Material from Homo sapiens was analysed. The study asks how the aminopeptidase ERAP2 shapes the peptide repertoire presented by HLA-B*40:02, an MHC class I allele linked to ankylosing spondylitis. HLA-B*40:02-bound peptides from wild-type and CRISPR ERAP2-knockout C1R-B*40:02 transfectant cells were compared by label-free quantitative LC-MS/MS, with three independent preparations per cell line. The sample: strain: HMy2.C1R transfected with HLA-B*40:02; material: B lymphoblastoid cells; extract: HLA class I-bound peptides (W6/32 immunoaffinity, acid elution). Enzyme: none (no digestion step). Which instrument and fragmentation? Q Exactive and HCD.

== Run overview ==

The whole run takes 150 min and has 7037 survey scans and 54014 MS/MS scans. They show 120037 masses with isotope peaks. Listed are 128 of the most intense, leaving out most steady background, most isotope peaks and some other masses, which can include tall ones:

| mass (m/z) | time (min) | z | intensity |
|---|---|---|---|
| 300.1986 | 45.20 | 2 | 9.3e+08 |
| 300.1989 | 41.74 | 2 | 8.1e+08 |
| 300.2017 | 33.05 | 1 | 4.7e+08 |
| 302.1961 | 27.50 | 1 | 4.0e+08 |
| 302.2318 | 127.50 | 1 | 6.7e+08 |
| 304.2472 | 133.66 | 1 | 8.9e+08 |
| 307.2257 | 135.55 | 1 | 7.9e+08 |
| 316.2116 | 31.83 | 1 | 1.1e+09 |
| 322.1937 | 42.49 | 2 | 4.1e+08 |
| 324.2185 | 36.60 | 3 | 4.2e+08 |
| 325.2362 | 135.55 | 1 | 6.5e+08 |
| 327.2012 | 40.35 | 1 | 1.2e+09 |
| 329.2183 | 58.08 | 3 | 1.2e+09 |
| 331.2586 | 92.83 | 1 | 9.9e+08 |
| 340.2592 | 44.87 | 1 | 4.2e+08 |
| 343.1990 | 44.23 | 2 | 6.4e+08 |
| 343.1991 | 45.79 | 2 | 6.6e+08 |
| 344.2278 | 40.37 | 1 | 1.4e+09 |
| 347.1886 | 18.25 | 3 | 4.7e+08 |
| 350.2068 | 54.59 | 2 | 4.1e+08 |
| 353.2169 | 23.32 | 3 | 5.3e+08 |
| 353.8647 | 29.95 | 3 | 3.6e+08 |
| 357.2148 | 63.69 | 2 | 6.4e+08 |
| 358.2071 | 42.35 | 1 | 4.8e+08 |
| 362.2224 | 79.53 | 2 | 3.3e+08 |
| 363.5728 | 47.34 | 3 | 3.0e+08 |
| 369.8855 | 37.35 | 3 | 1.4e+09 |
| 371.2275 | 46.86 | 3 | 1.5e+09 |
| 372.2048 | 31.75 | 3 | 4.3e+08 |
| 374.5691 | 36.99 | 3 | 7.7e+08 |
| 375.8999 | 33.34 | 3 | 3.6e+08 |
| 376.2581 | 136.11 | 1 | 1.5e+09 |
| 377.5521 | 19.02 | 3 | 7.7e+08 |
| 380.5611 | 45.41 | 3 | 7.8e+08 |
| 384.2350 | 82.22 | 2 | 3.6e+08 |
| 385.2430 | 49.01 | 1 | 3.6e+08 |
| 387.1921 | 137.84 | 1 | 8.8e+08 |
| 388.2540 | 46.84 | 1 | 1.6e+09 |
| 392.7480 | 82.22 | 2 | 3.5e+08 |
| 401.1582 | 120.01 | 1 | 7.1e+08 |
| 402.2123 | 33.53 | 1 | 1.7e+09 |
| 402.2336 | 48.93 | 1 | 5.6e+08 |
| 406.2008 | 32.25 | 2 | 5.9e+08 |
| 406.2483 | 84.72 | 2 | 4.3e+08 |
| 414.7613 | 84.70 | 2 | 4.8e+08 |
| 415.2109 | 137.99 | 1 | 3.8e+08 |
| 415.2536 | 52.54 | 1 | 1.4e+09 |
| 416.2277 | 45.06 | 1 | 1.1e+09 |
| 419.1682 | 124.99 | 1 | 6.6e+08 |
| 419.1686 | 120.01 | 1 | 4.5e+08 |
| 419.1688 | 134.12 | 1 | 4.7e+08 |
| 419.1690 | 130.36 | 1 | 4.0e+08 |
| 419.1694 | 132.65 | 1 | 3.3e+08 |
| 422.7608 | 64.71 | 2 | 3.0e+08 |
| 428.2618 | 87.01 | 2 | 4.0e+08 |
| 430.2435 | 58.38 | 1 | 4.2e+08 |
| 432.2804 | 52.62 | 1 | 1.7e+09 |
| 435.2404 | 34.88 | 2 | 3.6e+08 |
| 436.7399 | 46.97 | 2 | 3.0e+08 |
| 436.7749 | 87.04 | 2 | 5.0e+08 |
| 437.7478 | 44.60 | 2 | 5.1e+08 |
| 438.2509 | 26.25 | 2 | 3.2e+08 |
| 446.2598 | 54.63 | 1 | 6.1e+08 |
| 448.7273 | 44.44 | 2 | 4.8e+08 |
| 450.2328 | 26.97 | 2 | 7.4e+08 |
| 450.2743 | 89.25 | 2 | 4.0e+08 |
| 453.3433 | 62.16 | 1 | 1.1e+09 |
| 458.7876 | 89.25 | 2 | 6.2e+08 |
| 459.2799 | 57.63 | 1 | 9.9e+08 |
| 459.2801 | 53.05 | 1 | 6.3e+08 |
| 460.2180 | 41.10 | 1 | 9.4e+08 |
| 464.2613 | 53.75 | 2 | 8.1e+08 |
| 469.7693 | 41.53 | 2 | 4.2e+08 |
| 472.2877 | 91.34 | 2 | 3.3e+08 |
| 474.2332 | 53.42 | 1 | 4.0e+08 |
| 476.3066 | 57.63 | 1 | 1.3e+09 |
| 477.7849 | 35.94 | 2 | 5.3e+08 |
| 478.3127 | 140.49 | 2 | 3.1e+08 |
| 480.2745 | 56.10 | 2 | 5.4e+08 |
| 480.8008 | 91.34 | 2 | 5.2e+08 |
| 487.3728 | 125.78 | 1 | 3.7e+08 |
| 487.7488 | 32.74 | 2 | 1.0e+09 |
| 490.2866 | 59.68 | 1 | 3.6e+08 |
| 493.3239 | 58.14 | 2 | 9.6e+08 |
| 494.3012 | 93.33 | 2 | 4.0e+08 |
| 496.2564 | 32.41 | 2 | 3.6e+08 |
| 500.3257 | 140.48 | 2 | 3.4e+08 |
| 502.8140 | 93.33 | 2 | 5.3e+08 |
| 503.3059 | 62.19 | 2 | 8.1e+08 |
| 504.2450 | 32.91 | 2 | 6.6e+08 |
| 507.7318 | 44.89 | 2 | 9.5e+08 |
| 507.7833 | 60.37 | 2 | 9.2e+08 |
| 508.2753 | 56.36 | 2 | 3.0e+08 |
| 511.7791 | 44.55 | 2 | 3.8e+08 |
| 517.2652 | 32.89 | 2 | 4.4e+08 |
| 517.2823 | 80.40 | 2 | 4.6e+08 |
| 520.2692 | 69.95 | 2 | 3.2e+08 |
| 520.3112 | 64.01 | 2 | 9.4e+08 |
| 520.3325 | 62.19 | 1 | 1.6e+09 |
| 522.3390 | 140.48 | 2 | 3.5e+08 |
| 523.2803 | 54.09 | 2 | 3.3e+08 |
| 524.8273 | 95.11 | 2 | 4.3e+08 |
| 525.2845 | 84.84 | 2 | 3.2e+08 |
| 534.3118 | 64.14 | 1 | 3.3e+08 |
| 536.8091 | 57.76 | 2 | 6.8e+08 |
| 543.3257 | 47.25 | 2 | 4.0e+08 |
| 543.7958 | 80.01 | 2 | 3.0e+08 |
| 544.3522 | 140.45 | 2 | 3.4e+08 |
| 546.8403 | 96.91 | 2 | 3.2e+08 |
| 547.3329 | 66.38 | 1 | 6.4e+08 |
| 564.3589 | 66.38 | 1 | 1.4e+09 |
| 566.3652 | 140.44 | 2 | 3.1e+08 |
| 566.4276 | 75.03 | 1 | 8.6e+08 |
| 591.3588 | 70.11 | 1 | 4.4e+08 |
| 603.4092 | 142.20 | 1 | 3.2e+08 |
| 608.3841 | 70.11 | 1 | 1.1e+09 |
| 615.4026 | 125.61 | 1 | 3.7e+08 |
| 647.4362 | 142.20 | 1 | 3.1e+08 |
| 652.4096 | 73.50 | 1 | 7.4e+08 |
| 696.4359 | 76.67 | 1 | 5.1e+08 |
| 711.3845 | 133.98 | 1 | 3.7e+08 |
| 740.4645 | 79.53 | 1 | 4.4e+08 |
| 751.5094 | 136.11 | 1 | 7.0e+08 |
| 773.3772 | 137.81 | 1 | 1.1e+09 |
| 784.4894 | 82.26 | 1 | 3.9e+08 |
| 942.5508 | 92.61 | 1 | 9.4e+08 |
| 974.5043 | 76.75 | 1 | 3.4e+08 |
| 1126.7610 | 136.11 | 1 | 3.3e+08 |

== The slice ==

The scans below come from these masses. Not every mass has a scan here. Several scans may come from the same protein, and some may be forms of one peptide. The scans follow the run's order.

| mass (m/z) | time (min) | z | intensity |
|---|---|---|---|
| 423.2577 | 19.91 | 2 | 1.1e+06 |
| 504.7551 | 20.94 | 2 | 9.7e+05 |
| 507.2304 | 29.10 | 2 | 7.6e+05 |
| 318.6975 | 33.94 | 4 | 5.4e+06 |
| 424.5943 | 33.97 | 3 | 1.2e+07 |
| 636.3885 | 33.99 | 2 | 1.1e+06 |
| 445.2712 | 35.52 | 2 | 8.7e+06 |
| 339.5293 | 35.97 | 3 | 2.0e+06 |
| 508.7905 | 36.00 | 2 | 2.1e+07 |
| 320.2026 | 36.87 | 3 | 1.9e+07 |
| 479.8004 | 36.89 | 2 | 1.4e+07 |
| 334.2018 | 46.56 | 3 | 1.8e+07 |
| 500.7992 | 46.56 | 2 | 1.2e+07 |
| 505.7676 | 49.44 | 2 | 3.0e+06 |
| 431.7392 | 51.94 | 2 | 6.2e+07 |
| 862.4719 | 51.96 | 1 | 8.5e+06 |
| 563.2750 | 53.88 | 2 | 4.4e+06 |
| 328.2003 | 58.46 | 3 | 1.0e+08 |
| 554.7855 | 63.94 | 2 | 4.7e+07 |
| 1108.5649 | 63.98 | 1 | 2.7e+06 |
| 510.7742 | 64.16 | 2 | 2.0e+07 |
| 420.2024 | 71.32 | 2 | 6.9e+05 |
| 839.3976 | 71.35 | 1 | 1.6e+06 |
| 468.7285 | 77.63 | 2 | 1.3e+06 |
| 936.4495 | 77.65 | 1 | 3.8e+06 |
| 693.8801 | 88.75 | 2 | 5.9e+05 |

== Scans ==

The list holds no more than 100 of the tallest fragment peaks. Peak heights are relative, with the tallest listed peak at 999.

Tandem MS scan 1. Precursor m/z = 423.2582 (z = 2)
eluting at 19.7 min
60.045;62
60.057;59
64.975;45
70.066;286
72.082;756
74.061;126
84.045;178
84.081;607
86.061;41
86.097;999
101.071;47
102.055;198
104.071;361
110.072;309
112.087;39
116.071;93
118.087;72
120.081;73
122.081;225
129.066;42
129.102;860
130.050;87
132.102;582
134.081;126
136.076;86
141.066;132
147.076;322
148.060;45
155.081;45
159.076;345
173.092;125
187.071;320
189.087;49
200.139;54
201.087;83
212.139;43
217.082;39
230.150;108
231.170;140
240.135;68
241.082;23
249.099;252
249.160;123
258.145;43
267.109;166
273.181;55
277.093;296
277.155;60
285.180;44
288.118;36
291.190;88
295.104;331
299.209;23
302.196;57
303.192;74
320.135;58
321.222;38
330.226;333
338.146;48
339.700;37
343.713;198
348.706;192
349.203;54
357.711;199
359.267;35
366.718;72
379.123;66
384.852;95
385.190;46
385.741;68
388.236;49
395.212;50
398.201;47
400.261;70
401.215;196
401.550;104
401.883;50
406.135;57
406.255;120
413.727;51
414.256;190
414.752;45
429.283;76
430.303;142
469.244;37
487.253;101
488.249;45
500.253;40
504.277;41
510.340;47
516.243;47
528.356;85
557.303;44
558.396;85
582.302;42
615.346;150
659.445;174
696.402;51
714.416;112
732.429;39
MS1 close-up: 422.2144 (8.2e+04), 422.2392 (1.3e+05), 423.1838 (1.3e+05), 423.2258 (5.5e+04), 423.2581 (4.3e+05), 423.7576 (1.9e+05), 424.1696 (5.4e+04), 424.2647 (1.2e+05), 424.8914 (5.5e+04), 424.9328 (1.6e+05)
Fragment ions: 132.10: y1; 231.17: y2; 359.27: y3; 430.30: y4; 558.40: y5; 659.45: y6; 330.23: y6++; 187.07: b2; 288.12: b3; 487.25: b5; 615.35: b6; 714.42: b7; 357.71: b7++; 321.22: y6-H2O++; 385.74: y7-H2O++; 398.20: b4-H2O; 469.24: b5-H2O; 696.40: b7-H2O; 348.71: b7-H2O++; 159.08: a2; 414.26: prec-H2O++; 299.21: int. AKV; 429.28: int. TKAK; 72.08: immonium V; 74.06: immonium T; 84.05: immonium E-H2O; 84.08: immonium K-NH3; 86.10: immonium L/I; 102.06: immonium E
Interpretation: GETKAKVL, 0.99

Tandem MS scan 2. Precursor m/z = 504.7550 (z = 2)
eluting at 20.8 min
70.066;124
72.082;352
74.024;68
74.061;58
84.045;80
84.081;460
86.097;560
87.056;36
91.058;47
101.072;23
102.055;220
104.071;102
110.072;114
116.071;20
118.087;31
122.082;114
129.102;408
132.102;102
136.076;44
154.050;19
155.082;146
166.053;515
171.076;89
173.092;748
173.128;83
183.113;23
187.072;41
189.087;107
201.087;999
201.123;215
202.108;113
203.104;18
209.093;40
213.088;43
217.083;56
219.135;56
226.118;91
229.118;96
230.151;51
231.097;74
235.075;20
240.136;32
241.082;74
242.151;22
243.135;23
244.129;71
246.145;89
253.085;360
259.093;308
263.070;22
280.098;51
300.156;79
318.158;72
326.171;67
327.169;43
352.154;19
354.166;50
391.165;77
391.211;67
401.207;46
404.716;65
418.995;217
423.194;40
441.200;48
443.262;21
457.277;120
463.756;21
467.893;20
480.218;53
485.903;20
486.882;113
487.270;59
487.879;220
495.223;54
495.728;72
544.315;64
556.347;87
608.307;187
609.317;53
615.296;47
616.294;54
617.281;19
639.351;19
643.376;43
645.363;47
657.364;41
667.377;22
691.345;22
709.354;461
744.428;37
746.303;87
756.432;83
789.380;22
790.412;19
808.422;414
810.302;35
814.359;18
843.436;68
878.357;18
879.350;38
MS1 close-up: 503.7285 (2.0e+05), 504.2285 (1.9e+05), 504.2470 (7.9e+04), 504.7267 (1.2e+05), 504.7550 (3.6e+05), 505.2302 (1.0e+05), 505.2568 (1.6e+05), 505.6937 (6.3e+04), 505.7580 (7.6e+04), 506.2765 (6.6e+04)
Fragment ions: 166.05: y1; 253.09: y2; 352.15: y3; 480.22: y4; 608.31: y5; 709.35: y6; 808.42: y7; 404.72: y7++; 201.09: b2; 300.16: b3; 401.21: b4; 657.36: b6; 756.43: b7; 189.09: y2-CH4SO; 235.08: y2-H2O; 691.35: y6-H2O; 744.43: y7-CH4SO; 790.41: y7-H2O; 639.35: b6-H2O; 173.09: a2; 443.26: int. KQVS; 457.28: int. VTKQ; 72.08: immonium V; 74.06: immonium T; 84.05: immonium E-H2O; 84.08: immonium K-NH3; 101.07: immonium Q; 102.06: immonium E
Interpretation: AEVTKQVSM(+15.99), 0.99

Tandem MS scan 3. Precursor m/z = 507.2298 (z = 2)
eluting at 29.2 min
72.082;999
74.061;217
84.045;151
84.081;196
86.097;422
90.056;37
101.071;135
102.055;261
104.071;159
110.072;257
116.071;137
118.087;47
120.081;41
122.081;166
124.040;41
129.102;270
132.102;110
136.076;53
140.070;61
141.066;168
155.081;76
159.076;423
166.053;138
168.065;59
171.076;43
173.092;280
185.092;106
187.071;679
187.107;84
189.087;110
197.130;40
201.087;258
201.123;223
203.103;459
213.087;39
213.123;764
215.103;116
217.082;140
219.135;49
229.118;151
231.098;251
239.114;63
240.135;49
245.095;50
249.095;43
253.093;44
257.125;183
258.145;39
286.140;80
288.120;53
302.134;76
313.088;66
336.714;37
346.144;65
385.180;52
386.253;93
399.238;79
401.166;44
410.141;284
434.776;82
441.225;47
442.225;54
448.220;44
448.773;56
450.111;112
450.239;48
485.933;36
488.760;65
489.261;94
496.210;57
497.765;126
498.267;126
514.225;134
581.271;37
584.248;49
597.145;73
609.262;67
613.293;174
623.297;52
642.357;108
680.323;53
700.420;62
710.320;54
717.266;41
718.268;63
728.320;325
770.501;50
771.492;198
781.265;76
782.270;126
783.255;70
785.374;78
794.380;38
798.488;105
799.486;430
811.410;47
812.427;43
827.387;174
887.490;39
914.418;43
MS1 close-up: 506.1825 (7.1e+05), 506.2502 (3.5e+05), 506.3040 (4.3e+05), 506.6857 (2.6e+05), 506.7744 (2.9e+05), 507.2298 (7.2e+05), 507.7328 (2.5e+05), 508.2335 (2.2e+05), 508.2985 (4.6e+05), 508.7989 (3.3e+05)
Fragment ions: 257.13: y2; 385.18: y3; 514.23: y4; 613.29: y5; 728.32: y6; 827.39: y7; 187.07: b2; 286.14: b3; 401.17: b4; 102.06: y1-H2O; 239.11: y2-H2O; 496.21: y4-H2O; 159.08: a2; 258.15: a3; 72.08: immonium V; 74.06: immonium T; 84.05: immonium E-H2O; 101.07: immonium Q; 110.07: immonium H
Interpretation: GEVDVEQHT, 0.99

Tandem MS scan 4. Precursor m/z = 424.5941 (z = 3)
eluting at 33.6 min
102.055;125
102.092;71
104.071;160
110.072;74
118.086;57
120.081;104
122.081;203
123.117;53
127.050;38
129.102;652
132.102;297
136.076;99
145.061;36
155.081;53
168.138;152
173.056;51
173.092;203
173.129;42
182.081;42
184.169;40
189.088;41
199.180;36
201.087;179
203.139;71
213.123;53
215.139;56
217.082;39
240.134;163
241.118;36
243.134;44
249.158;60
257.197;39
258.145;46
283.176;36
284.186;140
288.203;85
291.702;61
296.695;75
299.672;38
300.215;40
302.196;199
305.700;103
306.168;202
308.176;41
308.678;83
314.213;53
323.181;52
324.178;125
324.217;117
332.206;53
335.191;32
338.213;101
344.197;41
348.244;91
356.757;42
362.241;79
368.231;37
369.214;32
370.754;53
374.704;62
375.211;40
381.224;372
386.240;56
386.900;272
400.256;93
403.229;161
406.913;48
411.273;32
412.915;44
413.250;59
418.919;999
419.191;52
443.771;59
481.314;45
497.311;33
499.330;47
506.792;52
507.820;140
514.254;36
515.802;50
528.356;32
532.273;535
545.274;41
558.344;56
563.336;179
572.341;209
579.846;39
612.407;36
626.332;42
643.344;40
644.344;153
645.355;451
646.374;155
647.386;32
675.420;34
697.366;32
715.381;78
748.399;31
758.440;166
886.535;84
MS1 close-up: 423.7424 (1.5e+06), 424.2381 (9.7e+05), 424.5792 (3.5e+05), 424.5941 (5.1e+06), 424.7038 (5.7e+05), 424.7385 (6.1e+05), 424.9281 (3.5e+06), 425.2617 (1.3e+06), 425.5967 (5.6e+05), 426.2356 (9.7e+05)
Fragment ions: 132.10: y1; 288.20: y2; 403.23: y3; 532.27: y4; 645.36: y5; 323.18: y5++; 758.44: y6; 886.54: y7; 443.77: y7++; 507.82: y8++; 572.34: y9++; 258.15: b2; 386.24: b3; 314.21: b5++; 370.75: b6++; 563.34: y9-H2O++; 240.13: b2-H2O; 241.12: b2-NH3; 368.23: b3-H2O; 369.21: b3-NH3; 497.31: b4-NH3; 249.16: b4-NH3++; 305.70: b5-NH3++; 362.24: b6-NH3++; 418.92: prec-NH3+++; 102.06: immonium E
Interpretation: KEKKLLEDRI, 0.99

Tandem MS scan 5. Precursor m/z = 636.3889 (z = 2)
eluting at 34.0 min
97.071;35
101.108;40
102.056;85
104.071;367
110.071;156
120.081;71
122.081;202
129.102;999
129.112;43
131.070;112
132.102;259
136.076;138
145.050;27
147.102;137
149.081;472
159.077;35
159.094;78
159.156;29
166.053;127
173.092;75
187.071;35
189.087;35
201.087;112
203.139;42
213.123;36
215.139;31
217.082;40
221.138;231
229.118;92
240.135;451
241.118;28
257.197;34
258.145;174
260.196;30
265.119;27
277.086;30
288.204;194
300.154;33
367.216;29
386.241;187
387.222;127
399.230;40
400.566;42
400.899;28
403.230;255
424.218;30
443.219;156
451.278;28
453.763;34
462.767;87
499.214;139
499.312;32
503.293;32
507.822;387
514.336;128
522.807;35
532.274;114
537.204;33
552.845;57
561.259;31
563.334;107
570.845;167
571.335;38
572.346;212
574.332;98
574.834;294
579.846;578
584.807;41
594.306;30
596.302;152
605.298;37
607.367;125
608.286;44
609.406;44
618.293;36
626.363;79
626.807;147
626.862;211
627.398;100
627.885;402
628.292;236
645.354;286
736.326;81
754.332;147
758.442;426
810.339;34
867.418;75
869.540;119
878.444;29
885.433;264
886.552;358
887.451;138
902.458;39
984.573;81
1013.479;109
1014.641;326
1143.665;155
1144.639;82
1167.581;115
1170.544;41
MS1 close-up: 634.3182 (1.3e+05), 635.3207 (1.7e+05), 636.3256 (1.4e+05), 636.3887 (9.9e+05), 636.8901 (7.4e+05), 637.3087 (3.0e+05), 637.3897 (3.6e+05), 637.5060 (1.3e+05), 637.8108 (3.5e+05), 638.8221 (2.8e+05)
The same neutral mass as scan 4, in a different charge state and at about the same time. Shared peaks include that scan's y1, y2, y3, y4, y5, y6, y8++ and y9++.
Fragment ions: 132.10: y1; 288.20: y2; 403.23: y3; 532.27: y4; 645.35: y5; 758.44: y6; 1014.64: y8; 507.82: y8++; 1143.67: y9; 572.35: y9++; 258.15: b2; 386.24: b3; 514.34: b4; 869.54: b7; 984.57: b8; 570.85: b9++; 499.31: y8-NH3++; 563.33: y9-H2O++; 240.14: b2-H2O; 241.12: b2-NH3; 609.41: b5-H2O; 101.11: a1; 627.89: prec-NH3++; 102.06: immonium E
Interpretation: KEKKLLEDRI, 0.99

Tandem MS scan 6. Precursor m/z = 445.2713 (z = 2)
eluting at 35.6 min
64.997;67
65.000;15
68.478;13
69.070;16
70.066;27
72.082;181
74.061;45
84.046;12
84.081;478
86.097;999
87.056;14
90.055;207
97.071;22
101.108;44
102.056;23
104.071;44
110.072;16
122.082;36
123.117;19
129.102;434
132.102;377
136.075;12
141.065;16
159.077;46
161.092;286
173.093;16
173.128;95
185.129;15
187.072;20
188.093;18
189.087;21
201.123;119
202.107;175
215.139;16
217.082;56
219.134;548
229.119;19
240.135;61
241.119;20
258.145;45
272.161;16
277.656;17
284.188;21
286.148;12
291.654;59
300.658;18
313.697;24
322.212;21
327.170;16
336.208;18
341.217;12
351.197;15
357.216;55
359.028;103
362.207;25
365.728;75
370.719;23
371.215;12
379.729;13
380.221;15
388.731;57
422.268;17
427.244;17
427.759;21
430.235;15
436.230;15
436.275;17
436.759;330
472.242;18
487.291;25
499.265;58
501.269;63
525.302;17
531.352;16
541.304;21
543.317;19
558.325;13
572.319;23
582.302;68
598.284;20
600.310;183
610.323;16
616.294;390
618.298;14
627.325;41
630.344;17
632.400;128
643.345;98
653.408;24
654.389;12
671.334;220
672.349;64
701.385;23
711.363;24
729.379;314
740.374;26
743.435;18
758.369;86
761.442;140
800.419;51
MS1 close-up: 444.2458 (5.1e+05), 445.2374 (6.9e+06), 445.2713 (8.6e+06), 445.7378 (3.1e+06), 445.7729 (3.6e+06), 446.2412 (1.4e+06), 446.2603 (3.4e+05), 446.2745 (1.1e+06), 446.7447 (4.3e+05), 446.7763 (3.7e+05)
Fragment ions: 132.10: y1; 219.13: y2; 531.35: y5; 632.40: y6; 761.44: y7; 258.15: b2; 487.29: b4; 558.33: b5; 336.21: b6++; 379.73: b7++; 201.12: y2-H2O; 743.44: y7-H2O; 240.14: b2-H2O; 241.12: b2-NH3; 541.30: b5-NH3; 654.39: b6-NH3; 370.72: b7-H2O++; 371.22: b7-NH3++; 101.11: a1; 436.76: prec-NH3++; 272.16: int. ALS; 74.06: immonium T; 84.05: immonium E-H2O; 84.08: immonium K-NH3; 86.10: immonium L/I; 102.06: immonium E
Interpretation: KETKALSL, 0.99

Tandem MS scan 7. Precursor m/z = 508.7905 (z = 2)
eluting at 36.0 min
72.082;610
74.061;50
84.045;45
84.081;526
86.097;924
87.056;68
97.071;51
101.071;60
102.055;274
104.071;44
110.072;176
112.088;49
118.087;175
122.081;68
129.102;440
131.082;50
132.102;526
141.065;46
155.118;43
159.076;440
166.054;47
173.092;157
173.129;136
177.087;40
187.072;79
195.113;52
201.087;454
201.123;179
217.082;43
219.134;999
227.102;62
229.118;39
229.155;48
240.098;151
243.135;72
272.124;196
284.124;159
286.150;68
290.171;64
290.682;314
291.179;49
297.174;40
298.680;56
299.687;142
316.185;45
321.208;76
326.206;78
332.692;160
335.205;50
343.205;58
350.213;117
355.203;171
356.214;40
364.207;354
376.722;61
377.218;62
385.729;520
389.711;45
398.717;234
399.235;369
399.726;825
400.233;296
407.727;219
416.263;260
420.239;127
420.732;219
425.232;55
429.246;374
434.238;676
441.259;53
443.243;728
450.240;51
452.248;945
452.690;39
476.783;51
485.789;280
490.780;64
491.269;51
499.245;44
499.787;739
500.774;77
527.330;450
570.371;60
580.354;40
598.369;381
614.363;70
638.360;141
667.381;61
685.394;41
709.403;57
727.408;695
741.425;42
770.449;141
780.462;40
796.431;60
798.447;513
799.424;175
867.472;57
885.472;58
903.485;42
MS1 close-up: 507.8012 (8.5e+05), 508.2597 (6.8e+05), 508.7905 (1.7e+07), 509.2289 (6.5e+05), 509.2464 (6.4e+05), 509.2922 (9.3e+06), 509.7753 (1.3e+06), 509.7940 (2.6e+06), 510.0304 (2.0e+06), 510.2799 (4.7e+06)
Fragment ions: 132.10: y1; 219.13: y2; 290.17: y3; 286.15: b2; 399.24: b3; 527.33: b4; 598.37: b5; 299.69: b5++; 727.41: b6; 364.21: b6++; 798.45: b7; 399.73: b7++; 885.47: b8; 443.24: b8++; 201.12: y2-H2O; 580.35: b5-H2O; 290.68: b5-H2O++; 709.40: b6-H2O; 355.20: b6-H2O++; 867.47: b8-H2O; 434.24: b8-H2O++; 570.37: a5; 770.45: a7; 499.79: prec-H2O++; 131.08: int. AS-CO; 141.07: int. AS-H2O; 159.08: int. AS; 173.09: int. AE-CO; 201.09: int. AE; 243.14: int. EL; 272.12: int. AEA; 84.05: immonium E-H2O; 84.08: immonium K-NH3; 86.10: immonium L/I; 102.06: immonium E; 112.09: immonium R-NH3
Interpretation: RELKAEASL, 0.99

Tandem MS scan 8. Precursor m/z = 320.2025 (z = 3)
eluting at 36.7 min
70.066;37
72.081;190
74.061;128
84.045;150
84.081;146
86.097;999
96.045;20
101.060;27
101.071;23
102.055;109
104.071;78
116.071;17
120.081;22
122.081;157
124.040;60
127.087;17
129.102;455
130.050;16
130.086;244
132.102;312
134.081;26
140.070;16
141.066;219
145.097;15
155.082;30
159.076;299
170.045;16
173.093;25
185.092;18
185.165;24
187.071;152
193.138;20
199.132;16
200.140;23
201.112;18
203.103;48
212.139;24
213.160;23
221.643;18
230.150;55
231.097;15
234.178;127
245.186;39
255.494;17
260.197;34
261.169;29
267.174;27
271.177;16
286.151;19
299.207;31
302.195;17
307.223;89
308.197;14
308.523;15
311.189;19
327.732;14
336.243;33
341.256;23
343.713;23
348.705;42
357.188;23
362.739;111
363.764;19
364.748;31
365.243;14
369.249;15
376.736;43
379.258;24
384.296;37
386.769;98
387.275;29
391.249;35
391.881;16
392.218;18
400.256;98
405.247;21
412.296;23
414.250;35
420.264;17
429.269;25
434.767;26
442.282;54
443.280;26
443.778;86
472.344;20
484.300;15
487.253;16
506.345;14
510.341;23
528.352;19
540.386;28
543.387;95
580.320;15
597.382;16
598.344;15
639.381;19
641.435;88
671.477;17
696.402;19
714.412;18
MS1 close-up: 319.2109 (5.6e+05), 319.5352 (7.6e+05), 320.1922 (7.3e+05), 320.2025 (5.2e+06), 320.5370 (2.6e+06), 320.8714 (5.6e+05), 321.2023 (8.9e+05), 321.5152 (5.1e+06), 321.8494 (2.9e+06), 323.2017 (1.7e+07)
Relative to scan 1, this peptide measures about 113.08 Da heavier. The peaks in common include scan 1's b2, b5, b7 and y1. Moved by the same mass, divided by the ion's charge: scan 1's b7++ to 414.25 (b8++ here), y3 to 472.34 (y4 here), y4 to 543.39 (y5 here), y5 to 671.48 (y6 here), y6++ to 386.77 (y7++ here).
Fragment ions: 132.10: y1; 245.19: y2; 472.34: y4; 543.39: y5; 671.48: y6; 336.24: y6++; 386.77: y7++; 187.07: b2; 487.25: b5; 714.41: b7; 414.25: b8++; 327.73: y6-NH3++; 442.28: y8-H2O++; 696.40: b7-H2O; 348.71: b7-H2O++; 405.25: b8-H2O++; 159.08: a2; 299.21: int. AKV; 341.26: int. KVL; 72.08: immonium V; 74.06: immonium T; 84.05: immonium E-H2O; 84.08: immonium K-NH3; 86.10: immonium L/I; 102.06: immonium E
Interpretation: GETKAKVLL, 0.99

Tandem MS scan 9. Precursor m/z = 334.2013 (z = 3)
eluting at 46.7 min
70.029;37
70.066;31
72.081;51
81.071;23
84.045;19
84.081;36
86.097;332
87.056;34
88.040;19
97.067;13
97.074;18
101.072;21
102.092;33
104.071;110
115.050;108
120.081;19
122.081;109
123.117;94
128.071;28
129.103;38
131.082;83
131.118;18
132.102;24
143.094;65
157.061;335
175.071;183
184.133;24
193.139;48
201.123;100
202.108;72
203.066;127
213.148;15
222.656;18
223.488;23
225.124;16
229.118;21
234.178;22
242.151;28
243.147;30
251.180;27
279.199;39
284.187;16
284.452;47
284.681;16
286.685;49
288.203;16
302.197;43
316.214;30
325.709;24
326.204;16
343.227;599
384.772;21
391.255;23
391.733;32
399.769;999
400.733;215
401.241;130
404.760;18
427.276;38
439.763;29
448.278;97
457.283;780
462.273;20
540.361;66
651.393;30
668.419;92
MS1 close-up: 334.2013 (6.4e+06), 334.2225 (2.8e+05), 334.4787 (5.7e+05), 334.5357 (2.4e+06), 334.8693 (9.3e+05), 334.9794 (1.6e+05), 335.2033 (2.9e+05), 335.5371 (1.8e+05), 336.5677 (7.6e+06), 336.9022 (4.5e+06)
Fragment ions: 132.10: y1; 288.20: y2; 222.66: y3++; 279.20: y4++; 343.23: y5++; 399.77: y6++; 457.28: y7++; 203.07: b2; 427.28: y3-NH3; 540.36: y4-NH3; 668.42: y5-NH3; 391.26: y6-NH3++; 448.28: y7-H2O++; 175.07: a2; 201.12: int. DI-CO; 229.12: int. DI; 242.15: int. IQ; 84.05: immonium Q-NH3; 86.10: immonium L/I; 88.04: immonium D; 101.07: immonium Q
Interpretation: SDIQIRRL, 0.99

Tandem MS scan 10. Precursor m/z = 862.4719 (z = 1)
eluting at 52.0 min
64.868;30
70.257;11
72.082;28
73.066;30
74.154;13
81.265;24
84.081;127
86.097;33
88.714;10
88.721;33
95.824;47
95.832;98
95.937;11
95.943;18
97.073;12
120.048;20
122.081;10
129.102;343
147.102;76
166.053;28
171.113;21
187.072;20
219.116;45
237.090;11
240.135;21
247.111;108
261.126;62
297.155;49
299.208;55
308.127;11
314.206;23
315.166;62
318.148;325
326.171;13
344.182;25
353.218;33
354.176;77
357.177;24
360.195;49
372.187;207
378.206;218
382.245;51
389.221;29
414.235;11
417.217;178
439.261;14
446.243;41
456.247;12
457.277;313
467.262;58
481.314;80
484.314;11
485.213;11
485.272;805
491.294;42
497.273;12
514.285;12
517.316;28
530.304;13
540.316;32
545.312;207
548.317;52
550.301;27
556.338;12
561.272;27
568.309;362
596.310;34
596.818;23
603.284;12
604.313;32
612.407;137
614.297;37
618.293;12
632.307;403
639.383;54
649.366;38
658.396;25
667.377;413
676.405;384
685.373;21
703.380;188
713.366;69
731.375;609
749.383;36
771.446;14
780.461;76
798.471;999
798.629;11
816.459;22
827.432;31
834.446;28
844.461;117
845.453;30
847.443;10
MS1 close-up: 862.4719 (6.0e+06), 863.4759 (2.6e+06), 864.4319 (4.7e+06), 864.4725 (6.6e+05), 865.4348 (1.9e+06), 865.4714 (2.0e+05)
Fragment ions: 378.21: y3; 491.29: y4; 676.41: y6; 187.07: b2; 315.17: b3; 372.19: b4; 485.27: b5; 632.31: b6; 731.38: b7; 314.21: y3-CH4SO; 360.20: y3-H2O; 484.31: y5-CH4SO; 612.41: y6-CH4SO; 354.18: b4-H2O; 467.26: b5-H2O; 568.31: b6-CH4SO; 614.30: b6-H2O; 667.38: b7-CH4SO; 713.37: b7-H2O; 457.28: a5; 604.31: a6; 703.38: a7; 798.47: prec-CH4SO; 844.46: prec-H2O; 299.21: int. KGI; 318.15: int. GIM(+15.99); 417.22: int. GIM(+15.99)V; 446.24: int. KGIM(+15.99); 72.08: immonium V; 84.08: immonium K-NH3; 86.10: immonium L/I
Interpretation: GEKGIM(+15.99)VL, 0.99

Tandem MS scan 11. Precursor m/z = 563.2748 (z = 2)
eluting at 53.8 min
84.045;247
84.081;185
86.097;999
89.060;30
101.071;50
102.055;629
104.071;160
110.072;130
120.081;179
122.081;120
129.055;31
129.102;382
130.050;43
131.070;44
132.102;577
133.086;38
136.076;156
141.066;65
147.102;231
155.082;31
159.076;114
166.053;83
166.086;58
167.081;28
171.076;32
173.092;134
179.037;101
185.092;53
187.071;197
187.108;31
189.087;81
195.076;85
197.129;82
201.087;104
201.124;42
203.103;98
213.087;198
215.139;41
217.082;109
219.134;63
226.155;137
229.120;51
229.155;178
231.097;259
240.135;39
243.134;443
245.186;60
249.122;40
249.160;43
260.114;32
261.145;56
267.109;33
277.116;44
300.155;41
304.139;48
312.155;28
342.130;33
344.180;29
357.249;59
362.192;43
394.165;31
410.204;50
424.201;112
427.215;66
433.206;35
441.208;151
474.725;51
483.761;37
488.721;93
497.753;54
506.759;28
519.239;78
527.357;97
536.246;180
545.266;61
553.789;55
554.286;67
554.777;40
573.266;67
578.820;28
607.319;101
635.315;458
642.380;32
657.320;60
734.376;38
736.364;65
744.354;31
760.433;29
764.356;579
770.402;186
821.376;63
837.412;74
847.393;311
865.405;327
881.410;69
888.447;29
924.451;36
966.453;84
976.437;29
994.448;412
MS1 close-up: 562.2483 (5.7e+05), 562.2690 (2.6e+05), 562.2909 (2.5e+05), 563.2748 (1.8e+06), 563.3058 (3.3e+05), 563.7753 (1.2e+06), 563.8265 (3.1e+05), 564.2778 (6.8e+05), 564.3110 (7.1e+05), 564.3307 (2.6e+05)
Fragment ions: 132.10: y1; 261.15: y2; 362.19: y3; 536.25: b4; 635.32: b5; 764.36: b6; 865.41: b7; 433.21: b7++; 994.45: b8; 243.13: y2-H2O; 344.18: y3-H2O; 260.11: b4-NH3++; 847.39: b7-H2O; 424.20: b7-H2O++; 976.44: b8-H2O; 488.72: b8-H2O++; 607.32: a5; 736.36: a6; 837.41: a7; 966.45: a8; 189.09: int. ES-CO; 201.12: int. VE-CO; 203.10: int. ET-CO; 213.09: int. ET-H2O; 217.08: int. ES; 229.12: int. VE; 231.10: int. ET; 84.05: immonium E-H2O; 86.10: immonium L/I; 102.06: immonium E; 136.08: immonium Y
Interpretation: RESYVETEL, 0.90

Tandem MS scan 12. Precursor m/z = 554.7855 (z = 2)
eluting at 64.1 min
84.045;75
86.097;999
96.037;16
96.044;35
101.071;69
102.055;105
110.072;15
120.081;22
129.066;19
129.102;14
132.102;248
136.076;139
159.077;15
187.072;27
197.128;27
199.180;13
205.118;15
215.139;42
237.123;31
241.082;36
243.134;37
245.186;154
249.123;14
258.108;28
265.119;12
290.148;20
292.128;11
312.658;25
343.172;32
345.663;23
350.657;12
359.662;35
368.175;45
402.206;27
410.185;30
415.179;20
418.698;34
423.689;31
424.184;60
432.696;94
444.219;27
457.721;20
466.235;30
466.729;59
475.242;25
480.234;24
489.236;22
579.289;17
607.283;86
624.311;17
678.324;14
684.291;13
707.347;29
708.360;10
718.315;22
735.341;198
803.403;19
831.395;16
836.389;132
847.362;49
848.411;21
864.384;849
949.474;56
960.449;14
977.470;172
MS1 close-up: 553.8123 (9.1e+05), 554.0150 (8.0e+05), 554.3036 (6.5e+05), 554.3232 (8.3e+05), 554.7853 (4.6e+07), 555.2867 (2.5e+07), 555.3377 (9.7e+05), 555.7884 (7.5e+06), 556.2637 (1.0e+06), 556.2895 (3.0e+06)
Fragment ions: 132.10: y1; 245.19: y2; 187.07: b2; 343.17: b3; 444.22: b4; 607.28: b5; 735.34: b6; 368.18: b6++; 864.38: b7; 432.70: b7++; 977.47: b8; 489.24: b8++; 718.32: b6-NH3; 359.66: b6-NH3++; 847.36: b7-NH3; 423.69: b7-H2O++; 424.18: b7-NH3++; 960.45: b8-NH3; 480.23: b8-H2O++; 159.08: a2; 579.29: a5; 707.35: a6; 836.39: a7; 949.47: a8; 215.14: int. EL-CO; 237.12: int. TY-CO; 243.13: int. EL; 258.11: int. QE; 265.12: int. TY; 292.13: int. YQ; 84.05: immonium E-H2O; 86.10: immonium L/I; 101.07: immonium Q; 102.06: immonium E; 136.08: immonium Y
Interpretation: GERTYQELL, 0.99

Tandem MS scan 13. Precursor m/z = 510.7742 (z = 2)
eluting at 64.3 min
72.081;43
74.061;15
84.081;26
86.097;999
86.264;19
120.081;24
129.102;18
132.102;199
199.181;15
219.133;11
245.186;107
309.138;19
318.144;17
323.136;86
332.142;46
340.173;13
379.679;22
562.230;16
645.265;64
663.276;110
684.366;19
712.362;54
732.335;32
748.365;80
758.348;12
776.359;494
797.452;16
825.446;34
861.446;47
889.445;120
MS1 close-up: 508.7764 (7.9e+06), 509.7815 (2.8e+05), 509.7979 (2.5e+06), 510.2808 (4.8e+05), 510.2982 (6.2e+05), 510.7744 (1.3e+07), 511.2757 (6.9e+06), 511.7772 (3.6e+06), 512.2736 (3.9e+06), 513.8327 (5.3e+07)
Fragment ions: 132.10: y1; 245.19: y2; 562.23: b4; 663.28: b5; 332.14: b5++; 776.36: b6; 889.45: b7; 645.27: b5-H2O; 323.14: b5-H2O++; 712.36: b6-CH4SO; 758.35: b6-H2O; 379.68: b6-H2O++; 825.45: b7-CH4SO; 748.37: a6; 861.45: a7; 74.06: immonium T; 86.10: immonium L/I
Interpretation: REM(+15.99)ETLIL, 0.98

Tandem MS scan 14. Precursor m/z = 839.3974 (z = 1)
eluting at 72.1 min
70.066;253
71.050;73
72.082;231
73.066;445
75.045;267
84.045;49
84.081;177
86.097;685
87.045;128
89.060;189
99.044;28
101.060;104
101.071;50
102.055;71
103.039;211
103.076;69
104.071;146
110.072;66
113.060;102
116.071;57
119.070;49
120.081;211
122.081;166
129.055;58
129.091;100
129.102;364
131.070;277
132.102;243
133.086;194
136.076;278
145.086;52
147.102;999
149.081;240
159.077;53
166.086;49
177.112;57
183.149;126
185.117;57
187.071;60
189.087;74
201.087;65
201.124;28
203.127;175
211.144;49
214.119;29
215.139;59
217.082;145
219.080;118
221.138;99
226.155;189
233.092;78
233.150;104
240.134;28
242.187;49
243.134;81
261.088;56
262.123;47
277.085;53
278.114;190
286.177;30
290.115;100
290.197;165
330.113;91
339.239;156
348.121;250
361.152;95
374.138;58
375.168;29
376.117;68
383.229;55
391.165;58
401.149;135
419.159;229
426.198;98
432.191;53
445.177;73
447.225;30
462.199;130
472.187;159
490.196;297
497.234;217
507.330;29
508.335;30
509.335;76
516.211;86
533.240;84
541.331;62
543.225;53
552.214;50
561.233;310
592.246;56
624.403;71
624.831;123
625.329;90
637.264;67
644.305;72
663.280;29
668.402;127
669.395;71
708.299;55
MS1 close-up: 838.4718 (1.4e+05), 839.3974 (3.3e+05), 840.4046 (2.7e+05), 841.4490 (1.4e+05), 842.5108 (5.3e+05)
Fragment ions: 132.10: y1; 201.09: b2; 348.12: b3; 419.16: b4; 490.20: b5; 561.23: b6; 708.30: b7; 401.15: b4-H2O; 426.20: b5-CH4SO; 472.19: b5-H2O; 497.23: b6-CH4SO; 543.23: b6-H2O; 644.31: b7-CH4SO; 391.17: a4; 462.20: a5; 533.24: a6; 214.12: int. AAA; 290.12: int. M(+15.99)AA; 361.15: int. M(+15.99)AAA; 84.05: immonium E-H2O; 86.10: immonium L/I; 102.06: immonium E; 120.08: immonium F
Interpretation: AEM(+15.99)AAAFL, 0.95

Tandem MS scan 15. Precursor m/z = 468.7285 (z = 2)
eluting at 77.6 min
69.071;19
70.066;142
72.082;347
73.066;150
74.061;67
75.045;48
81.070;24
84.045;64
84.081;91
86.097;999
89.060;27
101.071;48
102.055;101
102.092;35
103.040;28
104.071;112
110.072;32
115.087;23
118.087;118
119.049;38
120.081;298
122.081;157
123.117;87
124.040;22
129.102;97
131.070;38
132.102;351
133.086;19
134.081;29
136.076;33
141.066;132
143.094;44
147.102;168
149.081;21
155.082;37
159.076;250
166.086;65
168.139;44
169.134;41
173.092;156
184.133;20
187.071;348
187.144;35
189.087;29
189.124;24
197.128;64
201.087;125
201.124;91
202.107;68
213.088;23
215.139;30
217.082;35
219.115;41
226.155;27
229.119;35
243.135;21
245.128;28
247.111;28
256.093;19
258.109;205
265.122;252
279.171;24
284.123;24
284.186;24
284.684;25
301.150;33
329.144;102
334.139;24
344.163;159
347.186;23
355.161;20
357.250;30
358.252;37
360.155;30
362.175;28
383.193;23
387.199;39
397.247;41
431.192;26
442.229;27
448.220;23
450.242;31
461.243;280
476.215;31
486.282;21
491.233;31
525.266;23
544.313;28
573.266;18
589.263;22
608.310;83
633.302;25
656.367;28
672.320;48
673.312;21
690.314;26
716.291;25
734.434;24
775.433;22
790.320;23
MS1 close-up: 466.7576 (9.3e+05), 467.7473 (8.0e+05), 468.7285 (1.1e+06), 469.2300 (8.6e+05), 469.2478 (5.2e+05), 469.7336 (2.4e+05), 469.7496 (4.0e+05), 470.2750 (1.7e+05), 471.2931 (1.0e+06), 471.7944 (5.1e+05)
Fragment ions: 118.09: y1; 265.12: y2; 461.24: y4; 608.31: y5; 187.07: b2; 258.11: b3; 329.14: b4; 476.22: b5; 573.27: b6; 201.12: y2-CH4SO; 247.11: y2-H2O; 397.25: y4-CH4SO; 544.31: y5-CH4SO; 159.08: a2; 301.15: a4; 448.22: a5; 344.16: int. PVM(+15.99); 491.23: int. FPVM(+15.99); 70.07: immonium P; 72.08: immonium V; 84.05: immonium E-H2O; 102.06: immonium E; 120.08: immonium F
Interpretation: GEAAFPVM(+15.99)V, 0.99

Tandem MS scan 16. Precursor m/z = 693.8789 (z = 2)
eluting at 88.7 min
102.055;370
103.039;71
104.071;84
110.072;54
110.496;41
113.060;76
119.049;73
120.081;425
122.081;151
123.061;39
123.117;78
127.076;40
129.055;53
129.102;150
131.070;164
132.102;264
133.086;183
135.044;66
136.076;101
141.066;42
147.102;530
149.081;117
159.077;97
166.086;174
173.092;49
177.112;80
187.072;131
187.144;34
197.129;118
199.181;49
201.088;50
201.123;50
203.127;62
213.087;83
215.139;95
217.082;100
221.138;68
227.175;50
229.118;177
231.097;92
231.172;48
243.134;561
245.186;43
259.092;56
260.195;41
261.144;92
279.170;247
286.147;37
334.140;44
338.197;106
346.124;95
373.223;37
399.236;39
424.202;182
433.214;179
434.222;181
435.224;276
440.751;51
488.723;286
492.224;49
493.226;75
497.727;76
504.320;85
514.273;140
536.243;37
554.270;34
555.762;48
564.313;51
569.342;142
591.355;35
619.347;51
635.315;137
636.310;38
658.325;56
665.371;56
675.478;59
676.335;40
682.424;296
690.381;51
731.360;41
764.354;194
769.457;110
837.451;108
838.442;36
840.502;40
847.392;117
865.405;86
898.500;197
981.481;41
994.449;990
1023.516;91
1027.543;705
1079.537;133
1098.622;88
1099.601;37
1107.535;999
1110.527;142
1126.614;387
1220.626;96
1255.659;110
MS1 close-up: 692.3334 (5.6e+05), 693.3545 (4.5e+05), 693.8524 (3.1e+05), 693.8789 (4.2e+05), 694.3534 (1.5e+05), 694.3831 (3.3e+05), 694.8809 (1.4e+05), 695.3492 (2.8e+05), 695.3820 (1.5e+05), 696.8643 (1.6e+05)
Fragment ions: 132.10: y1; 261.14: y2; 399.24: b3; 569.34: b5; 682.42: b6; 769.46: b7; 898.50: b8; 1027.54: b9; 514.27: b9++; 1126.61: b10; 1255.66: b11; 243.13: y2-H2O; 440.75: b8-H2O++; 1098.62: a10; 346.12: int. SEE; 102.06: immonium E
Interpretation: REIGLLSEEVEL, 0.99

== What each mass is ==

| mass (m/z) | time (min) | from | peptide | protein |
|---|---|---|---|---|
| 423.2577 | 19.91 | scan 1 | GETKAKVL | MTHFD1 |
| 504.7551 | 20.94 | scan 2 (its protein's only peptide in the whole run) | AEVTKQVSM(+15.99) | HIP1 (rests on one peptide) |
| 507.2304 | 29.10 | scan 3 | GEVDVEQHT | CCNB2 (or a close relative) |
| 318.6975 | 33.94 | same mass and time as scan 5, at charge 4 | KEKKLLEDRI | MYH9 |
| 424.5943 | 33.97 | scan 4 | KEKKLLEDRI | MYH9 |
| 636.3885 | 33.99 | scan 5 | KEKKLLEDRI | MYH9 |
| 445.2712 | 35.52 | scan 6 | KETKALSL | MYH9 (or a close relative) |
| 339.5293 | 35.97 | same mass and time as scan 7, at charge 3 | RELKAEASL | EAF2 |
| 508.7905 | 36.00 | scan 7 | RELKAEASL | EAF2 |
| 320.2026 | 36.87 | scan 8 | GETKAKVLL | MTHFD1 |
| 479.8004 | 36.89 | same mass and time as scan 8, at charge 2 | GETKAKVLL | MTHFD1 |
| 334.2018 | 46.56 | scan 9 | SDIQIRRL | MTHFD1 |
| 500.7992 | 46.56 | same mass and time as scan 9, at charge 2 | SDIQIRRL | MTHFD1 |
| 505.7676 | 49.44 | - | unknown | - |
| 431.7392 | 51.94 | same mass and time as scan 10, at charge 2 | GEKGIM(+15.99)VL | NHP2 |
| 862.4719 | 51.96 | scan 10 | GEKGIM(+15.99)VL | NHP2 |
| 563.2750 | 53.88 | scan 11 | RESYVETEL | CLTC |
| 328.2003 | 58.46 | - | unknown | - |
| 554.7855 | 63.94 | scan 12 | GERTYQELL | NHP2 |
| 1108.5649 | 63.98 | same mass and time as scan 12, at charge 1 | GERTYQELL | NHP2 |
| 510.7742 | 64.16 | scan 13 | REM(+15.99)ETLIL | CCNB2 |
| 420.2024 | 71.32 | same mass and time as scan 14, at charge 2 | AEM(+15.99)AAAFL | SF3B3 |
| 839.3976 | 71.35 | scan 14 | AEM(+15.99)AAAFL | SF3B3 |
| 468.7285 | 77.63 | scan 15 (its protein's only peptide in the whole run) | GEAAFPVM(+15.99)V | TCAF2 (rests on one peptide) |
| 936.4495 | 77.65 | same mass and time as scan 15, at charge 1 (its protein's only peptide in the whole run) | GEAAFPVM(+15.99)V | TCAF2 (rests on one peptide) |
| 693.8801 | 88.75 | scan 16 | REIGLLSEEVEL | MTHFD1 |

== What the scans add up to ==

- Scans 1, 8, 9 and 16: 4 peptides of C-1-tetrahydrofolate synthase, cytoplasmic (MTHFD1, P11586). These scans cover residues 336-347, 349-357 and 490-497 of its 935 residues.
- Scans 3 and 13: 2 peptides of G2/mitotic-specific cyclin-B2 (CCNB2, O95067). These scans cover residues 247-254 and 277-285 of its 398 residues. 1 of the peptides could also come from a close relative.
- Scans 4, 5 and 6: 2 peptides of Myosin-9 (MYH9, P35579). These scans cover residues 992-1001 and 1474-1481 of its 1960 residues. 1 of the peptides could also come from a close relative.
- Scans 10 and 12: 2 peptides of H/ACA ribonucleoprotein complex subunit 2 (NHP2, Q9NX24). These scans cover residues 20-28 and 74-81 of its 153 residues.